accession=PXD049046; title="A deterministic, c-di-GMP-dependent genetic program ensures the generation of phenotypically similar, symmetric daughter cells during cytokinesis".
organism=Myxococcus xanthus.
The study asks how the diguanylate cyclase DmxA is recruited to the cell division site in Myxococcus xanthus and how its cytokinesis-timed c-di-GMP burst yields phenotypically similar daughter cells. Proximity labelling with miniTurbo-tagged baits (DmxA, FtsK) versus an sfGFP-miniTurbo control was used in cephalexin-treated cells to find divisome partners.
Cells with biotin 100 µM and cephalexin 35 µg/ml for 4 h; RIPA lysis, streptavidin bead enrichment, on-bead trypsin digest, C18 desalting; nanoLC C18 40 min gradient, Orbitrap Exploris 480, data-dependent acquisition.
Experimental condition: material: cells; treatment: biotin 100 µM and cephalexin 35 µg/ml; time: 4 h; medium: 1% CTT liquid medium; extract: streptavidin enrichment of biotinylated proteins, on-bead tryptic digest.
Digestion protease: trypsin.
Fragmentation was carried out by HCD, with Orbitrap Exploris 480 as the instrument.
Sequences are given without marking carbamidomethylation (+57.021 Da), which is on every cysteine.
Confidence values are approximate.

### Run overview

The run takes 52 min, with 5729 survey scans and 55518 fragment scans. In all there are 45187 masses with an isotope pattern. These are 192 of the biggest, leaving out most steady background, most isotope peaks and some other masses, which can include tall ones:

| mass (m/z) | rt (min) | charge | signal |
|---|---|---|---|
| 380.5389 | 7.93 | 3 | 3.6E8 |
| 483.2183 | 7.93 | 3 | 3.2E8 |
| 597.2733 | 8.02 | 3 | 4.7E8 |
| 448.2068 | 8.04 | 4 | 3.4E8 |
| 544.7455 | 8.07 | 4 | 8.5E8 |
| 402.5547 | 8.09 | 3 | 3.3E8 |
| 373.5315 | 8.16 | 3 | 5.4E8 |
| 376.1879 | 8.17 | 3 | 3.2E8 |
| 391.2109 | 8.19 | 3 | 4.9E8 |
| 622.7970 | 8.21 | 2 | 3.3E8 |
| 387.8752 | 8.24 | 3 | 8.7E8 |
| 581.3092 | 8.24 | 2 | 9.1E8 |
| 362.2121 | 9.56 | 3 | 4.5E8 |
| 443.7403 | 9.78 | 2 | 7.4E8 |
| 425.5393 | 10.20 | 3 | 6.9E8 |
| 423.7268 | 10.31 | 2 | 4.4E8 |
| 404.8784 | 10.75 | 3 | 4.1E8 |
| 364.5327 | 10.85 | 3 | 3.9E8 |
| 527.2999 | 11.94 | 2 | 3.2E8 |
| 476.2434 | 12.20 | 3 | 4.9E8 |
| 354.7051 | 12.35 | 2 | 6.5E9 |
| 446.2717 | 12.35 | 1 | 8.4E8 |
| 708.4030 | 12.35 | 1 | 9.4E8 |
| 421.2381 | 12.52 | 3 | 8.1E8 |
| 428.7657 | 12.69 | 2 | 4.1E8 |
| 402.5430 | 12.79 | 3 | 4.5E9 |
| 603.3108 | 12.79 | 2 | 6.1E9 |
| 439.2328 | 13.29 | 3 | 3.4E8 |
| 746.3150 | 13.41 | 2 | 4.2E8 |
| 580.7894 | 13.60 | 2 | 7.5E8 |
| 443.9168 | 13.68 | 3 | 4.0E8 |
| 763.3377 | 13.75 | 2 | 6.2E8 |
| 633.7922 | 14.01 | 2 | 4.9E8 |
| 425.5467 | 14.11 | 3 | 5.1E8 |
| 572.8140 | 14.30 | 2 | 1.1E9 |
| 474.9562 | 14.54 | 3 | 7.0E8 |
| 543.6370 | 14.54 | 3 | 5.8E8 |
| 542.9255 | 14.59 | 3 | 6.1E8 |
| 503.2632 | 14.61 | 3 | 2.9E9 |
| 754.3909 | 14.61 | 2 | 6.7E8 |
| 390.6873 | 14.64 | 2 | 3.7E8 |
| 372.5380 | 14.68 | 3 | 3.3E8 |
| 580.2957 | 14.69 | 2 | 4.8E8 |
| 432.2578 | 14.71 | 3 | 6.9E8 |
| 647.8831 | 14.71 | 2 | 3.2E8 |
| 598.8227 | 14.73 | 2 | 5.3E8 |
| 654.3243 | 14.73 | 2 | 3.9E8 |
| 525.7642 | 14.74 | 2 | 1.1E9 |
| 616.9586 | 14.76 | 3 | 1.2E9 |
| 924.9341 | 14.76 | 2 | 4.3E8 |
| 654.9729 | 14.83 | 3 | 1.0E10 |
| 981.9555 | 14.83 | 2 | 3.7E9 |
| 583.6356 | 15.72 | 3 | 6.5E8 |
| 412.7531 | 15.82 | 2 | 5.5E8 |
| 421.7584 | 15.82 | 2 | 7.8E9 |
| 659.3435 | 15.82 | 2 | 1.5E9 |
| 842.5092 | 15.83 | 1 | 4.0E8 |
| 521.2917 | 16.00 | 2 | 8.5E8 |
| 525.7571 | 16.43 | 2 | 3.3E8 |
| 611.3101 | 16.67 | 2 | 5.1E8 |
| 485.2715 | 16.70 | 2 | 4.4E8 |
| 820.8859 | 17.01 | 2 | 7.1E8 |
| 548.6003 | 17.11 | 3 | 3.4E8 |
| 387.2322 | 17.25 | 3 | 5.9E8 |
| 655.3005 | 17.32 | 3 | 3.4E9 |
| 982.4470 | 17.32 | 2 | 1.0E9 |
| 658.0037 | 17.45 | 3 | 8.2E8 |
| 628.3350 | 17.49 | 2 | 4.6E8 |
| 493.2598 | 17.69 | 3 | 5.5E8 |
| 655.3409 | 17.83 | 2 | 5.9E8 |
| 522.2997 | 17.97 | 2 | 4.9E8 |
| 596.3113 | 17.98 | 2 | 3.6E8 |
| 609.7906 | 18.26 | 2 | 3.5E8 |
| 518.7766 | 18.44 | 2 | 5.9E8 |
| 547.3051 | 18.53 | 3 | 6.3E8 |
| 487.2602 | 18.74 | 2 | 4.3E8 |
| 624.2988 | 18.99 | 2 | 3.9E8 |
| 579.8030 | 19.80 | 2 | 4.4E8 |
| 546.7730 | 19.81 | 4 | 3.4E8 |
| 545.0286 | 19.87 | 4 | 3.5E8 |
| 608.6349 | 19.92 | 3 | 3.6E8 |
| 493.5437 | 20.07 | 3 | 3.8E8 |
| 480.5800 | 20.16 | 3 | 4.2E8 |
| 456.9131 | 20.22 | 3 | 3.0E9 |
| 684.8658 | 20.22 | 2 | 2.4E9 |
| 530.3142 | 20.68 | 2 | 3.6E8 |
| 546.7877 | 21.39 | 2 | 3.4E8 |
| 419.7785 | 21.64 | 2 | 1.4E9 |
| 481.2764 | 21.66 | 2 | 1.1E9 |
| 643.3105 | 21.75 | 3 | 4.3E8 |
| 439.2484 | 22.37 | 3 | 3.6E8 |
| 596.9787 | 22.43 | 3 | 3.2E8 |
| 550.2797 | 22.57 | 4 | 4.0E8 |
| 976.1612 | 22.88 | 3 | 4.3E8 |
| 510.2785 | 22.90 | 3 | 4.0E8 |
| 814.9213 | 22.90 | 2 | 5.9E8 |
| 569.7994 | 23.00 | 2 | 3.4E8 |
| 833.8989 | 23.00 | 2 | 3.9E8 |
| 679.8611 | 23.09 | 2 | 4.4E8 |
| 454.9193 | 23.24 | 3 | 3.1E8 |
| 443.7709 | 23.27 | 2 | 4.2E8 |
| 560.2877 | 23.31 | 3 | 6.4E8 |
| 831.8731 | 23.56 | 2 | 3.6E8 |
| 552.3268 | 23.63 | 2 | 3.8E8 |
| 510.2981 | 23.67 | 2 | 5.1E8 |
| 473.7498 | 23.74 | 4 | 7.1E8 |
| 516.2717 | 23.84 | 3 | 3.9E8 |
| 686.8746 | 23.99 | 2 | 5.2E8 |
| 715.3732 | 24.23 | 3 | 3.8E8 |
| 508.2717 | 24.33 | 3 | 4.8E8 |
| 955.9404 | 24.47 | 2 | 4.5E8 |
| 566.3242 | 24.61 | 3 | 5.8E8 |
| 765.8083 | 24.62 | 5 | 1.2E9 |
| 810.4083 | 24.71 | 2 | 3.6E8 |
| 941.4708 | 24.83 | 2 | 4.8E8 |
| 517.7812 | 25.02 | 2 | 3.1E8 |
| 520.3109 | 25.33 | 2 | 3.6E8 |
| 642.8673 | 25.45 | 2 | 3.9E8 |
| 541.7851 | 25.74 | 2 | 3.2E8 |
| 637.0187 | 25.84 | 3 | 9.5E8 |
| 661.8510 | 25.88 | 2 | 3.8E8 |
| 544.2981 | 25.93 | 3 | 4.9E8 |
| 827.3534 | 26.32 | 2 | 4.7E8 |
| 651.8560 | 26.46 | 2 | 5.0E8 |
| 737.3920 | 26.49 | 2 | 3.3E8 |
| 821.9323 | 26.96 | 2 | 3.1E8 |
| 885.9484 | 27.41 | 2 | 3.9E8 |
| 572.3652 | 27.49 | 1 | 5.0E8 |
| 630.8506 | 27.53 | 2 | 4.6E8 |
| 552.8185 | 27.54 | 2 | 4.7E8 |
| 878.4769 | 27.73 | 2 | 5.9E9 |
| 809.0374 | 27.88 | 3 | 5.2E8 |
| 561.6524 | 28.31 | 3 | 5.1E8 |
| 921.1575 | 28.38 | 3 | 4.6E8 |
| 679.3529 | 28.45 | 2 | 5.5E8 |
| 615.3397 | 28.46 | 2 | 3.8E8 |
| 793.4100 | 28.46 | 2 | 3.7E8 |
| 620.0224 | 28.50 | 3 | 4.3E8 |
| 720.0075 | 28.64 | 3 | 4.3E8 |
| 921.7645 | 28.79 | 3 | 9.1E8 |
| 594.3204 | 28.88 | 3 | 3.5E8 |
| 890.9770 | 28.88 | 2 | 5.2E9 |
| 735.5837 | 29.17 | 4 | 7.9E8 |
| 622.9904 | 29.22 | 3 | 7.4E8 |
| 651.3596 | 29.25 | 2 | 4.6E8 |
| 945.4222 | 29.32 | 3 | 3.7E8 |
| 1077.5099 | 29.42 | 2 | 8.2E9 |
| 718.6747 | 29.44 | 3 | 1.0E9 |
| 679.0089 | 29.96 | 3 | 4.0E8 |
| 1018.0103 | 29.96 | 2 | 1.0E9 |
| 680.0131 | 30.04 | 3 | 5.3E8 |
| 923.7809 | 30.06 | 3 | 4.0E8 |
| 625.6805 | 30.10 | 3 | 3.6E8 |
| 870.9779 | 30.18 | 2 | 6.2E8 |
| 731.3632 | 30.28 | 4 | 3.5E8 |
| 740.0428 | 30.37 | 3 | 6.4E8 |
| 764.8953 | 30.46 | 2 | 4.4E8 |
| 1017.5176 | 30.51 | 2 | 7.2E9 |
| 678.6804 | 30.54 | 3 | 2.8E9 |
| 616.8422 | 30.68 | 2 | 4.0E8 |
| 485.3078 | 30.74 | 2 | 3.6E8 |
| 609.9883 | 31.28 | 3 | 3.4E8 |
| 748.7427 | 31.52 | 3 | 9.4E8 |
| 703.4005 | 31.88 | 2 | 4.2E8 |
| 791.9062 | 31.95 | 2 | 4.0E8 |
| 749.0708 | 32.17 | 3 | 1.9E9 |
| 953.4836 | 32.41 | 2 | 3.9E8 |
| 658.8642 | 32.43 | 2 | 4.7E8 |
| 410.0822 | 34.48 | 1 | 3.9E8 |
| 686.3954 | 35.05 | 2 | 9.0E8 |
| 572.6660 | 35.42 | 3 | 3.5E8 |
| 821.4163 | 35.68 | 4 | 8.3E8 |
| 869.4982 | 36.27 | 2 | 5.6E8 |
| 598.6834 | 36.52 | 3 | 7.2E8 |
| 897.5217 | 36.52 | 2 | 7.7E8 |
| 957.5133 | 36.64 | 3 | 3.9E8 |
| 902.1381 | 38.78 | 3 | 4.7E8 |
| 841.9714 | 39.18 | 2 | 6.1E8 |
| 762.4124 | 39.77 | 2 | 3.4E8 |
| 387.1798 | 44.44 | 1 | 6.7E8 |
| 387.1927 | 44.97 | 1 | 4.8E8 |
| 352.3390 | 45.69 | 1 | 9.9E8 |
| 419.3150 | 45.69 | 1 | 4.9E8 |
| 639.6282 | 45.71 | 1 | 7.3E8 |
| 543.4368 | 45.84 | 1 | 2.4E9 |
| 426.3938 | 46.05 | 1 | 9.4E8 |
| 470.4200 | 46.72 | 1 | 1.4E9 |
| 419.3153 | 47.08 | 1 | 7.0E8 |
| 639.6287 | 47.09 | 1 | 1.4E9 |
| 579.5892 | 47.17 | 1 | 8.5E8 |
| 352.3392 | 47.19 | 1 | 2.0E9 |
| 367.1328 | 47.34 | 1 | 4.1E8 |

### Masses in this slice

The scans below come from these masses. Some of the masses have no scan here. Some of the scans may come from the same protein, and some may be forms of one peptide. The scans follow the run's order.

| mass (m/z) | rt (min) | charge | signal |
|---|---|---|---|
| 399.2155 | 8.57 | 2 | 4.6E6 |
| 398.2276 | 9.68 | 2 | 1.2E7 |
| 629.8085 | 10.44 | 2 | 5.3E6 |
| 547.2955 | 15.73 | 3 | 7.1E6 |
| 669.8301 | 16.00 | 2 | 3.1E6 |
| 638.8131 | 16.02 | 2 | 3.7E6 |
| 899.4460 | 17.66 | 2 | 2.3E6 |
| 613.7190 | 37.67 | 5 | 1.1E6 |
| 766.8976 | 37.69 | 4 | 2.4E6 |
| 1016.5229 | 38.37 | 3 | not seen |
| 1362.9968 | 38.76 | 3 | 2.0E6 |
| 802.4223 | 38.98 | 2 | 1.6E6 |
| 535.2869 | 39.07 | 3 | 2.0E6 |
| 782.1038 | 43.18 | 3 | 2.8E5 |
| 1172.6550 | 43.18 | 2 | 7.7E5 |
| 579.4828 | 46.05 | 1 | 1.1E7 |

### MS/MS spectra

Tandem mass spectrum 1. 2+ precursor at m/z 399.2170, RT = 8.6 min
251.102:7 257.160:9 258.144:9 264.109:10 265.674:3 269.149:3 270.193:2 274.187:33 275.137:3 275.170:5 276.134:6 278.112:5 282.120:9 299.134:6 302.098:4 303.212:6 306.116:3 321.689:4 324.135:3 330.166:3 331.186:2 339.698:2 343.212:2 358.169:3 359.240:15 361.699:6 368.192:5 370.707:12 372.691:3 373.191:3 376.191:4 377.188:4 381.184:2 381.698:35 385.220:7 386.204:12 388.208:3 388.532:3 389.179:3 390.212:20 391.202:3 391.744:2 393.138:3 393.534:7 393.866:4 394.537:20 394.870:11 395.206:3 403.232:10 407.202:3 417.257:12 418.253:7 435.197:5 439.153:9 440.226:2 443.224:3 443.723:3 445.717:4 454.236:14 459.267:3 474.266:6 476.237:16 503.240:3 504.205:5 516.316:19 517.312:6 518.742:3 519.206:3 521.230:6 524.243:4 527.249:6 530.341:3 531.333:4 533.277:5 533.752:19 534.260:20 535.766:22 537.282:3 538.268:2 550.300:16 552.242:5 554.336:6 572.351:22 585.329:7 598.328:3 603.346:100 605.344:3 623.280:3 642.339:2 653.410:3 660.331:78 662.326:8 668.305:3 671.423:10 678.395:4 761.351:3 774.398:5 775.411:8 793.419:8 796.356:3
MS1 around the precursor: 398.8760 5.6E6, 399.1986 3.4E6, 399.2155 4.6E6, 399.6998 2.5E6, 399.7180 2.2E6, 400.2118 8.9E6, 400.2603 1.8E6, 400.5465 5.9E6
Fragment matches: 274.187 is y_2, 403.232 is y_3, 516.316 is y_4, 603.346 is y_5, 370.707 is y_6^2, 282.120 is b_3, 395.206 is b_4, 524.243 is b_5, 257.160 is y_2-17, 385.220 is y_3-18, 386.204 is y_3-17, 585.329 is y_5-18, 361.699 is y_6-18^2, 264.109 is b_3-18, 390.212 is parent-18^2, 330.166 is internal-SIE
Sequences that fit:
#1 GHSIEVR - confident, 99%
Likely also present: HGEDLAR [z=2] - 359.240 is y_3, 474.266 is y_4, 552.242 is b_5, 623.280 is b_6, 660.331 is y_6

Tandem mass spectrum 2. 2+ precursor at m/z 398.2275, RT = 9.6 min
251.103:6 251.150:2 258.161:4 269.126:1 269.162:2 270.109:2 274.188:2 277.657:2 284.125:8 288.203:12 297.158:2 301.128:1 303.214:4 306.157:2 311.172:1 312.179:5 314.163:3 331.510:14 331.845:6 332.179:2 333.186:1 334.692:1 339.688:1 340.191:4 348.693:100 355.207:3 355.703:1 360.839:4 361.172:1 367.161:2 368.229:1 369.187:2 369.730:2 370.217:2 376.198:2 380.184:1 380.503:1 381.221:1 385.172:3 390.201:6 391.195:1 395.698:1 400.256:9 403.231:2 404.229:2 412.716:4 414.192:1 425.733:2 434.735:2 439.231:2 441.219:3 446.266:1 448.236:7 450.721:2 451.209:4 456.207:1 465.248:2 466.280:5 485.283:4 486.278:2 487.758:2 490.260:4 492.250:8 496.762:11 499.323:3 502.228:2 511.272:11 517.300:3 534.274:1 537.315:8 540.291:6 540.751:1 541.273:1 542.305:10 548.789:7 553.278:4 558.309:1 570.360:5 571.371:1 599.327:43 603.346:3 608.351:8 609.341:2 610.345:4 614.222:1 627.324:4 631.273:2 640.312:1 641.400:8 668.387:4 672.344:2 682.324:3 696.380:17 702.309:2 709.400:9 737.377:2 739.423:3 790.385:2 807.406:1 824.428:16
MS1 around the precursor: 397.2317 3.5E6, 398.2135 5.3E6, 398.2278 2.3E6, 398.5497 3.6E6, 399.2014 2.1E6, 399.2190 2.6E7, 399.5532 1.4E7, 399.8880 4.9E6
Fragment matches: 274.188 is y_2, 485.283 is y_4, 542.305 is y_5, 599.327 is y_6, 696.380 is y_7, 348.693 is y_7^2, 311.172 is b_4, 269.126 is internal-GPN
Sequences that fit:
#1 VPGGPNVR - confident, 99%
Likely also present: TVPADTAAYKR [z=3] - 303.214 is y_2, 466.280 is y_3, 537.315 is y_4, 608.351 is y_5, 709.400 is y_6, 824.428 is y_7

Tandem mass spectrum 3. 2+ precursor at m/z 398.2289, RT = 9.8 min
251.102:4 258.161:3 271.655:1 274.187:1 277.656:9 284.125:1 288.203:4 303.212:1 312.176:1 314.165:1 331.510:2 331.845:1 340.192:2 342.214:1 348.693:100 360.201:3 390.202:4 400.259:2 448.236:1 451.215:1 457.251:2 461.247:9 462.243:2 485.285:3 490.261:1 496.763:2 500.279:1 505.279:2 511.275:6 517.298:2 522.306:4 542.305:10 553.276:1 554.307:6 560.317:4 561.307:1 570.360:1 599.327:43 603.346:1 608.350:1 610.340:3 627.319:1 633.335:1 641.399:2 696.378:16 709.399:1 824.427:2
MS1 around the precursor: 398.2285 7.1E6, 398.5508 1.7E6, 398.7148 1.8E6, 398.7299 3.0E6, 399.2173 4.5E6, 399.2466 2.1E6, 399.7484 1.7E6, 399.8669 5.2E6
Same precursor as scan 2 and at about the same time. Recurring here: that scan's y_2, y_4, y_5, y_6, y_7 and y_7^2.
Fragment matches: 274.187 is y_2, 485.285 is y_4, 542.305 is y_5, 271.655 is y_5^2, 599.327 is y_6, 696.378 is y_7, 348.693 is y_7^2
Sequences that fit:
#1 VPGGPNVR - confident, 99%

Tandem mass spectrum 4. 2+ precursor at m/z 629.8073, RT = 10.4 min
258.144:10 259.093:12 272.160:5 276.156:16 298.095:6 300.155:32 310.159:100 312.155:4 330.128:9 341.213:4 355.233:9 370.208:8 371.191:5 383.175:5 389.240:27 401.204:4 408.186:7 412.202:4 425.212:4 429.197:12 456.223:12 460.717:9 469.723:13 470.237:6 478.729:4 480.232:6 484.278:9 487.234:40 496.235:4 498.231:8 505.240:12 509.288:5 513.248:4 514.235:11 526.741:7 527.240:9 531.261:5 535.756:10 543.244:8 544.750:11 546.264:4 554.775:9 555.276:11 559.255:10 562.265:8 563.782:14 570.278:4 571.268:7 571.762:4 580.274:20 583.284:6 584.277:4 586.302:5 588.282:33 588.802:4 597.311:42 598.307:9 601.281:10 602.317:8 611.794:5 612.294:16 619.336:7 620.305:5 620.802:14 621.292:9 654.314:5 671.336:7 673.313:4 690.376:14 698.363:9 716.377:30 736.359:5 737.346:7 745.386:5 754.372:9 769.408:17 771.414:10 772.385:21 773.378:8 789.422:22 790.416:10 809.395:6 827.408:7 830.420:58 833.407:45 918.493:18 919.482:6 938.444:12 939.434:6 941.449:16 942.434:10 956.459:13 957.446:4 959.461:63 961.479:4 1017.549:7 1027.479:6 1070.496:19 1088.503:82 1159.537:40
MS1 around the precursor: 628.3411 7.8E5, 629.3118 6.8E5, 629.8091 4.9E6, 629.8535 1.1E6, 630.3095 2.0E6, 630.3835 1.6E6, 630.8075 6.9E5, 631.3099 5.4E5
Fragment matches: -
Sequences that fit: unknown

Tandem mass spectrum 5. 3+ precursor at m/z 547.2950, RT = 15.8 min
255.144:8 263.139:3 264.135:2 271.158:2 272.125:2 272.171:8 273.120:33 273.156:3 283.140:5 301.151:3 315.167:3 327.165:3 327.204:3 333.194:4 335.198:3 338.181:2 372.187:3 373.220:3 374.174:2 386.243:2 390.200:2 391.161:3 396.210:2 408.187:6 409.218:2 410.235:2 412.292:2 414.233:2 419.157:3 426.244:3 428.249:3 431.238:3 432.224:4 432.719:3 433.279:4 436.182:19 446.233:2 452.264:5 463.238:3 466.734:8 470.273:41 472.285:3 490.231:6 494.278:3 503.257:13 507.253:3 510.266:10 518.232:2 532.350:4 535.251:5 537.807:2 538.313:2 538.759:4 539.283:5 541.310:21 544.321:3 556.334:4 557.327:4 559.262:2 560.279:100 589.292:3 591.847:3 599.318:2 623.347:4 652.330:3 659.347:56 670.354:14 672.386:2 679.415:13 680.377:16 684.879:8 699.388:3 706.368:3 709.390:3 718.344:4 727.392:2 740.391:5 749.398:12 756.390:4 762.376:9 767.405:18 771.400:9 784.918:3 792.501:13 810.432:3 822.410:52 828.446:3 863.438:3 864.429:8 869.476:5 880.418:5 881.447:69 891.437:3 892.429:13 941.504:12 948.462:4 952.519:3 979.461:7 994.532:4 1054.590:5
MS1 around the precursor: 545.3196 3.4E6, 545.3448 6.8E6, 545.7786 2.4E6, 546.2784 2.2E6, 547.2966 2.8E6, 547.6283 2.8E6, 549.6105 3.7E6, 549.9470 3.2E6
Fragment matches: 272.171 is y_2, 373.220 is y_3, 470.273 is y_4, 541.310 is y_5, 271.158 is y_5^2, 670.354 is y_6, 771.400 is y_7, 941.504 is y_9, 1054.590 is y_10, 591.847 is y_11^2, 684.879 is y_13^2, 749.398 is y_14^2, 784.918 is y_15^2, 272.125 is b_3, 756.390 is b_8, 869.476 is b_9, 255.144 is y_2-17, 452.264 is y_4-18, 327.165 is y_6-17^2, 740.391 is y_14-18^2, 952.519 is b_10-18, 315.167 is internal-GEK, 412.292 is internal-KLGL, 428.249 is internal-GEKL
Sequences that fit:
#1 AAEGEKLGLTEAPTPR - confident, 99%
Likely also present: VINSGLTAYR [z=2] - 327.204 is b_3, 338.181 is y_2, 409.218 is y_3, 414.233 is b_4, 510.266 is y_4, 623.347 is y_5, 680.377 is y_6, 767.405 is y_7, 881.447 is y_8, 994.532 is y_9

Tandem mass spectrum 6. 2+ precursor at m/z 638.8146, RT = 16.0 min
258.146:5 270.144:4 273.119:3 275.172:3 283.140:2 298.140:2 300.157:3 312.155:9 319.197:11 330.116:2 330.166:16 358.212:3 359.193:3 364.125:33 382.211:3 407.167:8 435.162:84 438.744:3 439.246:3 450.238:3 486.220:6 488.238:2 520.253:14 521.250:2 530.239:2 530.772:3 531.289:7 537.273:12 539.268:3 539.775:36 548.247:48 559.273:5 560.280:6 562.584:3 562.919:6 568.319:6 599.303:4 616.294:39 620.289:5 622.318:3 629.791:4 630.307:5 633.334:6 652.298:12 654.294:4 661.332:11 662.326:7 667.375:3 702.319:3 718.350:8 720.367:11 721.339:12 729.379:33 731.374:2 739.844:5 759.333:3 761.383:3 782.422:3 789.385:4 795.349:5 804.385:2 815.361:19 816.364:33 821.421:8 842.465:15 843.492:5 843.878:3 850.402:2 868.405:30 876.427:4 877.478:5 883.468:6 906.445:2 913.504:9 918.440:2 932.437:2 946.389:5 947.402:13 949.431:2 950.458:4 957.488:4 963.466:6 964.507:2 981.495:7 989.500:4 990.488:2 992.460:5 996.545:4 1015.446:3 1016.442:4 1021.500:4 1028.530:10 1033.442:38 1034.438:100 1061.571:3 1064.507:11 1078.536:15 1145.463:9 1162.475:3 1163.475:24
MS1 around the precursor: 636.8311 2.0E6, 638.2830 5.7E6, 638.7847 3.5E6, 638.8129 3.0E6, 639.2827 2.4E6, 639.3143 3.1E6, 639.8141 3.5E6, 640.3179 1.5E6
Fragment matches: 359.193 is y_3, 488.238 is y_4, 559.273 is y_5, 616.294 is y_6, 729.379 is y_7, 842.465 is y_8, 913.504 is y_9, 1028.530 is y_10, 364.125 is b_3, 435.162 is b_4, 548.247 is b_5, 661.332 is b_6, 718.350 is b_7, 789.385 is b_8, 918.440 is b_9, 530.239 is b_5-18, 1015.446 is b_10-18, 1016.442 is b_10-17, 407.167 is a_4, 520.253 is a_5, 633.334 is a_6, 630.307 is parent-17^2, 300.157 is internal-DAL
Sequences that fit:
#1 (-17.03)-QHDALLGAEDPK - confident, 99%
Likely also present: IESMYDSMTAK [z=2] - 319.197 is y_3, 330.166 is b_3, 450.238 is y_4, 537.273 is y_5, 652.298 is y_6, 815.361 is y_7, 1033.442 is y_9, 1162.475 is y_10

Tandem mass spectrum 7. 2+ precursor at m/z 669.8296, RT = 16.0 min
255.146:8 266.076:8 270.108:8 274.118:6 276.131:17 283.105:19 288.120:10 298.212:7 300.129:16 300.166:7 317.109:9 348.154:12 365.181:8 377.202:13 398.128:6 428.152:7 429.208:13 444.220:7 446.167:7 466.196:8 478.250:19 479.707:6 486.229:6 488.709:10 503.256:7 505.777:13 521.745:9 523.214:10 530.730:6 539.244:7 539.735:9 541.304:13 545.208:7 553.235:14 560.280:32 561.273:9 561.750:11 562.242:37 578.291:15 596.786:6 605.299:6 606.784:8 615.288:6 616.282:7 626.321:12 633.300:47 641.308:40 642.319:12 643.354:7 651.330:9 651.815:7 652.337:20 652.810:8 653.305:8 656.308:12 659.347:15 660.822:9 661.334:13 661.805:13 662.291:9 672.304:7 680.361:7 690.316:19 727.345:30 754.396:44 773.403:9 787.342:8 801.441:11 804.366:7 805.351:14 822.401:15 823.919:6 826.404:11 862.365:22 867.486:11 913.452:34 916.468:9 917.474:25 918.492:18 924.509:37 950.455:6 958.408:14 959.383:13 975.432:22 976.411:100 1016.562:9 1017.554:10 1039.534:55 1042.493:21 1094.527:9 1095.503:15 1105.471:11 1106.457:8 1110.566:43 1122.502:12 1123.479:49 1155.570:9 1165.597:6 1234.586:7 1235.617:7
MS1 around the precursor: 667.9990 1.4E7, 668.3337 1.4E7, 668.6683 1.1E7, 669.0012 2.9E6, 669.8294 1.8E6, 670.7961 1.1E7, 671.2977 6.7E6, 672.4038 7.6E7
Fragment matches: 377.202 is y_3, 478.250 is y_4, 641.308 is y_5, 754.396 is y_6, 867.486 is y_7, 924.509 is y_8, 1039.534 is y_9, 1110.566 is y_10, 300.129 is b_3, 283.105 is b_3-17, 398.128 is b_4-17, 660.822 is parent-18^2
Sequences that fit:
#1 NNADGLIYTTEK - confident, 99%
Likely also present: ALLESVASEHGAR [z=2] - 298.212 is b_3, 656.308 is y_6, 727.345 is y_7, 913.452 is y_9, 1042.493 is y_10, 1155.570 is y_11

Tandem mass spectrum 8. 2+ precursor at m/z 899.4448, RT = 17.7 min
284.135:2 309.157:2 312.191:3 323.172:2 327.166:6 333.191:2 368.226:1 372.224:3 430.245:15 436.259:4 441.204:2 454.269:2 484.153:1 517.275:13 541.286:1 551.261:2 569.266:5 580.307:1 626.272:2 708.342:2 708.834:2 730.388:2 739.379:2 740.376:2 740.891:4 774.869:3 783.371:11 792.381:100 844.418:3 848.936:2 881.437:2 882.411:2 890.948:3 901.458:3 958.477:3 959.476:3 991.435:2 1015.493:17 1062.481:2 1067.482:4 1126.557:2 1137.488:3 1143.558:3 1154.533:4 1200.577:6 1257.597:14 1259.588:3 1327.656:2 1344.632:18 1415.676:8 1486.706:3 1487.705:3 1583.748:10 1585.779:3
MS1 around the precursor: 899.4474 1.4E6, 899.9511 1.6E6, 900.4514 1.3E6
Fragment matches: 333.191 is y_2, 430.245 is y_3, 517.275 is y_4, 730.388 is y_7, 844.418 is y_8, 901.458 is y_9, 958.477 is y_10, 1015.493 is y_11, 1143.558 is y_12, 1200.577 is y_13, 1257.597 is y_14, 1344.632 is y_15, 1415.676 is y_16, 708.342 is y_16^2, 1486.706 is y_17, 1583.748 is y_18, 792.381 is y_18^2, 848.936 is y_19^2, 312.191 is b_3, 454.269 is b_5, 783.371 is y_18-18^2, 436.259 is b_5-18, 580.307 is b_7-18, 890.948 is parent-17^2, 327.166 is internal-PAAS, 959.476 is y_10+i, 1487.705 is y_17+i
Sequences that fit:
#1 TLPAASGGQGGGNGGVSPWK - confident, 99%

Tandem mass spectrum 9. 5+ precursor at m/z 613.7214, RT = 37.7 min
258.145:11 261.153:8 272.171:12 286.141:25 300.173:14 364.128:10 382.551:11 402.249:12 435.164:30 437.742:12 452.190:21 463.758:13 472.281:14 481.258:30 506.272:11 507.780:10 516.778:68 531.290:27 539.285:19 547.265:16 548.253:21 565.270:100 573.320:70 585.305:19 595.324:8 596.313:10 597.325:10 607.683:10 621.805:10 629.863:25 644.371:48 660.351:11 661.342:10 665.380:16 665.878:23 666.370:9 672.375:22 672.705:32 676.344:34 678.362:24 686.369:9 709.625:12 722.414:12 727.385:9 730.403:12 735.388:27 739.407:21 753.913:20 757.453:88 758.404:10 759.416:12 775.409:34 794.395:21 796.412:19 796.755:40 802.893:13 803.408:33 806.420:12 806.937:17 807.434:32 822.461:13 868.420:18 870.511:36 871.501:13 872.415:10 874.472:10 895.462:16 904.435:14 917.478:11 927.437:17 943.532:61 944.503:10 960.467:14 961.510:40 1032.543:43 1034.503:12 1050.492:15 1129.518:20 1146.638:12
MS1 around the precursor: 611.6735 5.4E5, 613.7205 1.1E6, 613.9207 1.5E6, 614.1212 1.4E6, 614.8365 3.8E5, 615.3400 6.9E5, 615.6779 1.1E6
Fragment matches: 539.285 is y_4, 676.344 is y_5, 775.409 is y_6, 874.472 is y_7, 437.742 is y_7^2, 961.510 is y_8, 481.258 is y_8^2, 1032.543 is y_9, 516.778 is y_9^2, 573.320 is y_10^2, 382.551 is y_10^3, 629.863 is y_11^2, 665.380 is y_12^2, 895.462 is y_16^2, 597.325 is y_16^3, 672.375 is y_18^3, 796.412 is y_22^3, 452.190 is b_4, 565.270 is b_5, 678.362 is b_6, 735.388 is b_7, 806.420 is b_8, 1050.492 is b_10, 802.893 is b_15^2, 868.420 is b_16^2, 960.467 is b_18^2, 258.145 is y_2-17, 507.780 is y_9-18^2, 364.128 is b_3-17, 435.164 is b_4-17, 547.265 is b_5-18, 548.253 is b_5-17, 660.351 is b_6-18, 661.342 is b_6-17, 1129.518 is b_11-18, 794.395 is b_15-17^2, 665.878 is y_12^2+i, 672.705 is y_18^3+i
Sequences that fit:
#1 QHDALLGAEDPKLSEMALLASVVHTYQK - confident, 99%

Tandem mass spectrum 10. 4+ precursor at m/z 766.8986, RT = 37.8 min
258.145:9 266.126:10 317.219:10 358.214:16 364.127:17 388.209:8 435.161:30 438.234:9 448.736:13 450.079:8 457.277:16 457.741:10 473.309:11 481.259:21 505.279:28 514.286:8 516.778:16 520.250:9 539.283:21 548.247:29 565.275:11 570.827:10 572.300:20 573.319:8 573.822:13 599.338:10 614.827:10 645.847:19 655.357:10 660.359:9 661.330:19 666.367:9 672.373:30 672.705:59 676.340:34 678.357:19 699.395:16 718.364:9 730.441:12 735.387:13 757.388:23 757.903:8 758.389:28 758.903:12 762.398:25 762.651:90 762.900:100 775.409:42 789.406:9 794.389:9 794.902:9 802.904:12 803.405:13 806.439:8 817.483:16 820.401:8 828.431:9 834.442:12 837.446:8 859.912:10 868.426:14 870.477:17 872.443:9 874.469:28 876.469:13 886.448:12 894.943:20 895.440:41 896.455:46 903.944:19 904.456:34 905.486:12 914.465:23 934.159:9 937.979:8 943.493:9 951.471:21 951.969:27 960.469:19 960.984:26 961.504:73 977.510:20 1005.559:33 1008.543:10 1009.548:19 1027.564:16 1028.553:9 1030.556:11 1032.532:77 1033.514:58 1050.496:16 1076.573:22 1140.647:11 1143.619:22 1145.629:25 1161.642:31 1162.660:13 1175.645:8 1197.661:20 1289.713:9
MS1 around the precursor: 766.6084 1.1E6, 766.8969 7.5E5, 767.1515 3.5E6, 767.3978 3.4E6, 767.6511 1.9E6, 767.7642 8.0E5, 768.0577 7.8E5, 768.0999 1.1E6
Same neutral mass as scan 9, at another charge and at about the same time. Recurring here: scan 9's y_6, y_7, y_8, y_8^2, y_9, y_9^2, y_10^2 and y_18^3.
Fragment matches: 438.234 is y_3, 539.283 is y_4, 676.340 is y_5, 775.409 is y_6, 388.209 is y_6^2, 874.469 is y_7, 961.504 is y_8, 481.259 is y_8^2, 1032.532 is y_9, 516.778 is y_9^2, 1145.629 is y_10, 573.319 is y_10^2, 672.373 is y_18^3, 266.126 is b_2, 565.275 is b_5, 678.357 is b_6, 735.387 is b_7, 1050.496 is b_10, 802.904 is b_15^2, 868.426 is b_16^2, 903.944 is b_17^2, 960.469 is b_18^2, 876.469 is b_25^3, 258.145 is y_2-17, 757.388 is y_6-18, 758.389 is y_6-17, 943.493 is y_8-18, 364.127 is b_3-17, 435.161 is b_4-17, 548.247 is b_5-17, 660.359 is b_6-18, 661.330 is b_6-17, 718.364 is b_7-17, 794.389 is b_15-17^2, 859.912 is b_16-17^2, 894.943 is b_17-18^2, 895.440 is b_17-17^2, 951.471 is b_18-18^2, 951.969 is b_18-17^2, 762.398 is parent-18^4, 762.651 is parent-17^4, 672.705 is y_18^3+i, 762.900 is parent-17^4+i, 803.405 is b_15^2+i
Sequences that fit:
#1 QHDALLGAEDPKLSEMALLASVVHTYQK - confident, 99%
Likely also present: HGIYALTGTIIGVTSSSAVGVAVK [z=3] - 317.219 is y_3, 473.309 is y_5, 655.357 is b_6, 817.483 is y_9, 1005.559 is y_11, 1027.564 is b_10, 1140.647 is b_11, 1161.642 is y_13, 1197.661 is b_12

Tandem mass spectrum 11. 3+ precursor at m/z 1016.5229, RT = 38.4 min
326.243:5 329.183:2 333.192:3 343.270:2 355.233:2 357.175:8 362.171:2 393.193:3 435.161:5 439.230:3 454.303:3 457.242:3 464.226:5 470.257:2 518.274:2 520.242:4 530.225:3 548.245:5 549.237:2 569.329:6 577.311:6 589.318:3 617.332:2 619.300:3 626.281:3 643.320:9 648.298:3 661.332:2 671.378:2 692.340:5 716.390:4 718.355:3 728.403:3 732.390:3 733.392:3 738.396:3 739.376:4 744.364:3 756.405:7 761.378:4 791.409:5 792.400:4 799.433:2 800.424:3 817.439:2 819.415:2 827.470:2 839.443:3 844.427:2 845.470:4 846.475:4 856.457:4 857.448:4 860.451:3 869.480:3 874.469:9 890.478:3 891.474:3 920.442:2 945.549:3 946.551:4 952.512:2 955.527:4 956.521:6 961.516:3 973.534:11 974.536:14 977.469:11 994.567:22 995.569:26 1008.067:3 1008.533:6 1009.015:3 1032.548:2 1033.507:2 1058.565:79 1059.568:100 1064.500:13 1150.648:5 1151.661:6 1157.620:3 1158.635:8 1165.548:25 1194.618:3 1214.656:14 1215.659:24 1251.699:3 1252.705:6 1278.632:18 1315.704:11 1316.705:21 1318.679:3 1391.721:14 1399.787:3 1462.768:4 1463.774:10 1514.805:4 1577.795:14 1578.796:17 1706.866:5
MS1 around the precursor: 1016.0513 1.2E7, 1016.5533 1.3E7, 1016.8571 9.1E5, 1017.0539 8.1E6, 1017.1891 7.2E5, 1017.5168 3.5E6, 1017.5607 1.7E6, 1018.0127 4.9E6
Relative to scan 10, this peptide measures about 17.02 Da lighter. Shared peaks include scan 10's y_7, y_8 and y_9. Shifted by that mass: that scan's b_5 to 548.245, b_6 to 661.332, b_7 to 718.355.
Fragment matches: 874.469 is y_7, 961.516 is y_8, 1032.548 is y_9, 1008.067 is y_18^2, 435.161 is b_4, 548.245 is b_5, 661.332 is b_6, 718.355 is b_7, 856.457 is y_7-18, 857.448 is y_7-17, 1391.721 is y_26-17^2, 643.320 is b_6-18
Sequences that fit:
#1 (-17.03)-QHDALLGAEDPKLSEMALLASVVHTYQK - probable, 90%
Likely also present: VLLQDFTGVPAVVDLAAM(+15.99)R [z=2] - 326.243 is b_3, 393.193 is y_3, 454.303 is b_4, 464.226 is y_4, 569.329 is b_5, 577.311 is y_5, 692.340 is y_6, 791.409 is y_7, 890.478 is y_8, 973.534 is b_9, 1058.565 is y_10, 1214.656 is y_12, 1315.704 is y_13, 1462.768 is y_14, 1577.795 is y_15

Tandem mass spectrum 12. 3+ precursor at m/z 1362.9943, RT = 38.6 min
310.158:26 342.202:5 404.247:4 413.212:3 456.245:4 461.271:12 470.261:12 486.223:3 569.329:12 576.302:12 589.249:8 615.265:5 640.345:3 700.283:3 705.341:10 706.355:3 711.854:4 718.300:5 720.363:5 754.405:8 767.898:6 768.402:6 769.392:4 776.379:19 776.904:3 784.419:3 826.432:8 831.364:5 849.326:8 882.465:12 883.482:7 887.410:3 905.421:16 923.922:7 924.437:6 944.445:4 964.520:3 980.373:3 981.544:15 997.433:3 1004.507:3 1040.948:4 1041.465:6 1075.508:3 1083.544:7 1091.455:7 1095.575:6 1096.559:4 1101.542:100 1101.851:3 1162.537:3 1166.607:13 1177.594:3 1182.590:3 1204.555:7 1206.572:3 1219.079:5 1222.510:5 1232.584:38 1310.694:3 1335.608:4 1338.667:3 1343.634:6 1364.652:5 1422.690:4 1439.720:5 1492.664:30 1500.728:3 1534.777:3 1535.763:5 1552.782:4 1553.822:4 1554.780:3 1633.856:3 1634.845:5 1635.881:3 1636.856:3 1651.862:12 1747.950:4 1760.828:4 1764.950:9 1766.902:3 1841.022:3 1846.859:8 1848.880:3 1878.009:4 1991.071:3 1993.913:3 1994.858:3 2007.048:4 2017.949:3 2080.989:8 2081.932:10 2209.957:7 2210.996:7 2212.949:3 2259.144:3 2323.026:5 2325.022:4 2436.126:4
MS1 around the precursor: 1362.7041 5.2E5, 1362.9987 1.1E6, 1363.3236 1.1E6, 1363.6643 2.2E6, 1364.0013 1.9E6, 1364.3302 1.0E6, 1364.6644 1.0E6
Fragment matches: -
Sequences that fit: unassigned

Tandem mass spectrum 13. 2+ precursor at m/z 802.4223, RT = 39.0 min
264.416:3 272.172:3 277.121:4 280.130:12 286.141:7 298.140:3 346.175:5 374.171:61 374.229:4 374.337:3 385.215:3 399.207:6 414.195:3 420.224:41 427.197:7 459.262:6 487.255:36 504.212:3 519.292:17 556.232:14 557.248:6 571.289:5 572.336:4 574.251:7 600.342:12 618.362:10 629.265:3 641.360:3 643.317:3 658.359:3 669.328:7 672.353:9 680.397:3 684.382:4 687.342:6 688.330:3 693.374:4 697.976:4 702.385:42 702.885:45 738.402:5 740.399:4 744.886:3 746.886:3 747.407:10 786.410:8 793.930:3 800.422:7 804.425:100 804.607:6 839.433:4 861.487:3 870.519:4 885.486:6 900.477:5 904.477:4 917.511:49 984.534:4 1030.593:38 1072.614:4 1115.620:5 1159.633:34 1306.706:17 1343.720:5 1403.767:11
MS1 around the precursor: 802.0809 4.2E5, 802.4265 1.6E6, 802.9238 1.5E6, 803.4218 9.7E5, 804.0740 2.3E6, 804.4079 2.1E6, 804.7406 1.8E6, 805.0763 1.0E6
Fragment matches: 420.224 is y_3, 519.292 is y_4, 618.362 is y_5, 747.407 is y_6, 804.425 is y_7, 917.511 is y_8, 459.262 is y_8^2, 1030.593 is y_9, 1159.633 is y_10, 1306.706 is y_11, 1403.767 is y_12, 702.385 is y_12^2, 298.140 is b_3, 574.251 is b_5, 687.342 is b_6, 800.422 is b_7, 600.342 is y_5-18, 786.410 is y_7-18, 900.477 is y_8-17, 693.374 is y_12-18^2, 280.130 is b_3-18, 427.197 is b_4-18, 669.328 is b_6-18, 839.433 is b_8-18, 286.141 is internal-GEV, 374.171 is internal-PFE, 487.255 is internal-PFEL, 702.885 is y_12^2+i
Sequences that fit:
#1 EAPFELLGEVVWSK - confident, 99%

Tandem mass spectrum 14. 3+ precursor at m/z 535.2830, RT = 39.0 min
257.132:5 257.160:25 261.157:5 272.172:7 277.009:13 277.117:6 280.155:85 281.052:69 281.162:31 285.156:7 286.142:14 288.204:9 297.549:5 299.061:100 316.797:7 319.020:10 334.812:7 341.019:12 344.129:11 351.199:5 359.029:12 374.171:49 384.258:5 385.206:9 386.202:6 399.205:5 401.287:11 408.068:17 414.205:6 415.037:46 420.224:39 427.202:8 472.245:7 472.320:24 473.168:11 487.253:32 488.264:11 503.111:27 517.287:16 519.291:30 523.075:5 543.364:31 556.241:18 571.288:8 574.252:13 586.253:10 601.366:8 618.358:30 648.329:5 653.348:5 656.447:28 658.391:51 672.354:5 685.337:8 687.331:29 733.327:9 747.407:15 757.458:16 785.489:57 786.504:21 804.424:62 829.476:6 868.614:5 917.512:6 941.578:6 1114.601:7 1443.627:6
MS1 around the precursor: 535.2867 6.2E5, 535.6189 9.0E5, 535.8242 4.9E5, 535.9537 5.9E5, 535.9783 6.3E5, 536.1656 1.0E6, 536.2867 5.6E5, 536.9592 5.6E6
The same neutral mass as scan 13, in a different charge state and at about the same time. Shared peaks include scan 13's b_5, b_6, y_3, y_4, y_5, y_6, y_7 and y_8.
Fragment matches: 420.224 is y_3, 519.291 is y_4, 618.358 is y_5, 747.407 is y_6, 804.424 is y_7, 917.512 is y_8, 574.252 is b_5, 687.331 is b_6, 427.202 is b_4-18, 556.241 is b_5-18
Sequences that fit:
#1 EAPFELLGEVVWSK - confident, 99%
Likely also present: FIPMDELVGEALLR [z=3] - 261.157 is b_2, 288.204 is y_2, 401.287 is y_3, 472.320 is y_4, 601.366 is y_5, 658.391 is y_6, 733.327 is b_6, 757.458 is y_7

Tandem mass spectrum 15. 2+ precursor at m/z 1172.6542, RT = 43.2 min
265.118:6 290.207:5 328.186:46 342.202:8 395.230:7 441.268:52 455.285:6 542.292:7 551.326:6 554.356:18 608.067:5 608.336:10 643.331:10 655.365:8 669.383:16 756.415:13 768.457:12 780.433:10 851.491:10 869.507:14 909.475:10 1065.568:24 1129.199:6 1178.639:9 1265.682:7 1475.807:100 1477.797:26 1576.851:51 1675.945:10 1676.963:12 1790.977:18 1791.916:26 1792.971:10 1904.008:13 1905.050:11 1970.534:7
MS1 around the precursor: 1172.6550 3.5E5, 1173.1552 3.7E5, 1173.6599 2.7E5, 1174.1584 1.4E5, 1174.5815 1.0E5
Fragment matches: 395.230 is y_3, 551.326 is y_5, 608.336 is y_6, 780.433 is y_8, 909.475 is y_9, 1065.568 is y_11, 1178.639 is y_12, 1265.682 is y_13, 1475.807 is y_15, 1576.851 is y_16, 1675.945 is y_17, 1790.977 is y_18, 1904.008 is y_19, 328.186 is b_3, 441.268 is b_4, 554.356 is b_5, 669.383 is b_6, 768.457 is b_7, 869.507 is b_8, 851.491 is b_8-18, 342.202 is internal-LLD, 455.285 is internal-LLLD
Sequences that fit:
#1 DVLLLDVTPLSLGVETAGGVFTK - confident, 99%

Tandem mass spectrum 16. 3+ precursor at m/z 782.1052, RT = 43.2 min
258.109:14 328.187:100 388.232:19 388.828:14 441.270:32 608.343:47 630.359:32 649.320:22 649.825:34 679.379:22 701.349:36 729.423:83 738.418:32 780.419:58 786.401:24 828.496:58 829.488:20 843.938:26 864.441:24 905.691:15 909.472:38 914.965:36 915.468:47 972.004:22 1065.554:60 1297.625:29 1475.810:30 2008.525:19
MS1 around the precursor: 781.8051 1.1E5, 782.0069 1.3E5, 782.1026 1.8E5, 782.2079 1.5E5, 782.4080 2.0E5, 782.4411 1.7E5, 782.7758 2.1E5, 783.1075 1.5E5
The same neutral mass as scan 15, at another charge and at about the same time. Shared peaks include scan 15's b_3, b_4, y_6, y_8, y_9, y_11 and y_15.
Fragment matches: 608.343 is y_6, 679.379 is y_7, 780.419 is y_8, 909.472 is y_9, 1065.554 is y_11, 1475.810 is y_15, 738.418 is y_15^2, 328.187 is b_3, 441.270 is b_4
Sequences that fit:
#1 DVLLLDVTPLSLGVETAGGVFTK - probable, 90%

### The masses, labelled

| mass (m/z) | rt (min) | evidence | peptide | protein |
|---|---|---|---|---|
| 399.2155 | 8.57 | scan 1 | GHSIEVR | pccA |
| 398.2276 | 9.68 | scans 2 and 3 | VPGGPNVR | pccA |
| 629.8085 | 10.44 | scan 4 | unassigned | - |
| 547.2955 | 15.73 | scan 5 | AAEGEKLGLTEAPTPR | pccA |
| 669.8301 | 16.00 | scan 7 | NNADGLIYTTEK | dnaK |
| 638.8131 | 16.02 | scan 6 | (-17.03)-QHDALLGAEDPK | pccA |
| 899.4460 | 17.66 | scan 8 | TLPAASGGQGGGNGGVSPWK | pccA |
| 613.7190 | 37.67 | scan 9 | QHDALLGAEDPKLSEMALLASVVHTYQK | pccA |
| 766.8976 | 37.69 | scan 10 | QHDALLGAEDPKLSEMALLASVVHTYQK | pccA |
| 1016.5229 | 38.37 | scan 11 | (-17.03)-QHDALLGAEDPKLSEMALLASVVHTYQK | pccA |
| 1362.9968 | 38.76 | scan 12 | unassigned | - |
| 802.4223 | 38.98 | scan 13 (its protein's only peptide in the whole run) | EAPFELLGEVVWSK | Pilus assembly protein PilZ (A0A4Y6CYM1) (rests on one peptide) |
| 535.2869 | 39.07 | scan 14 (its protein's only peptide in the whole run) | EAPFELLGEVVWSK | Pilus assembly protein PilZ (A0A4Y6CYM1) (rests on one peptide) |
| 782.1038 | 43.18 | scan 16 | DVLLLDVTPLSLGVETAGGVFTK | dnaK |
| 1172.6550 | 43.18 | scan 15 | DVLLLDVTPLSLGVETAGGVFTK | dnaK |
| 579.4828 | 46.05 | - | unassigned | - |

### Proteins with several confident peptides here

- Scans 1, 2, 3, 5, 6, 8, 9, 10 and 11: 6 peptides of Propionyl-CoA carboxylase, alpha subunit (pccA, Q1DDA2). These scans cover residues 317-339, 361-368, 445-472 and 479-498 of its 505 residues.
- Scans 7, 15 and 16: 2 peptides of Chaperone protein DnaK (dnaK, P95334). These scans cover residues 387-409 and 536-547 of its 607 residues.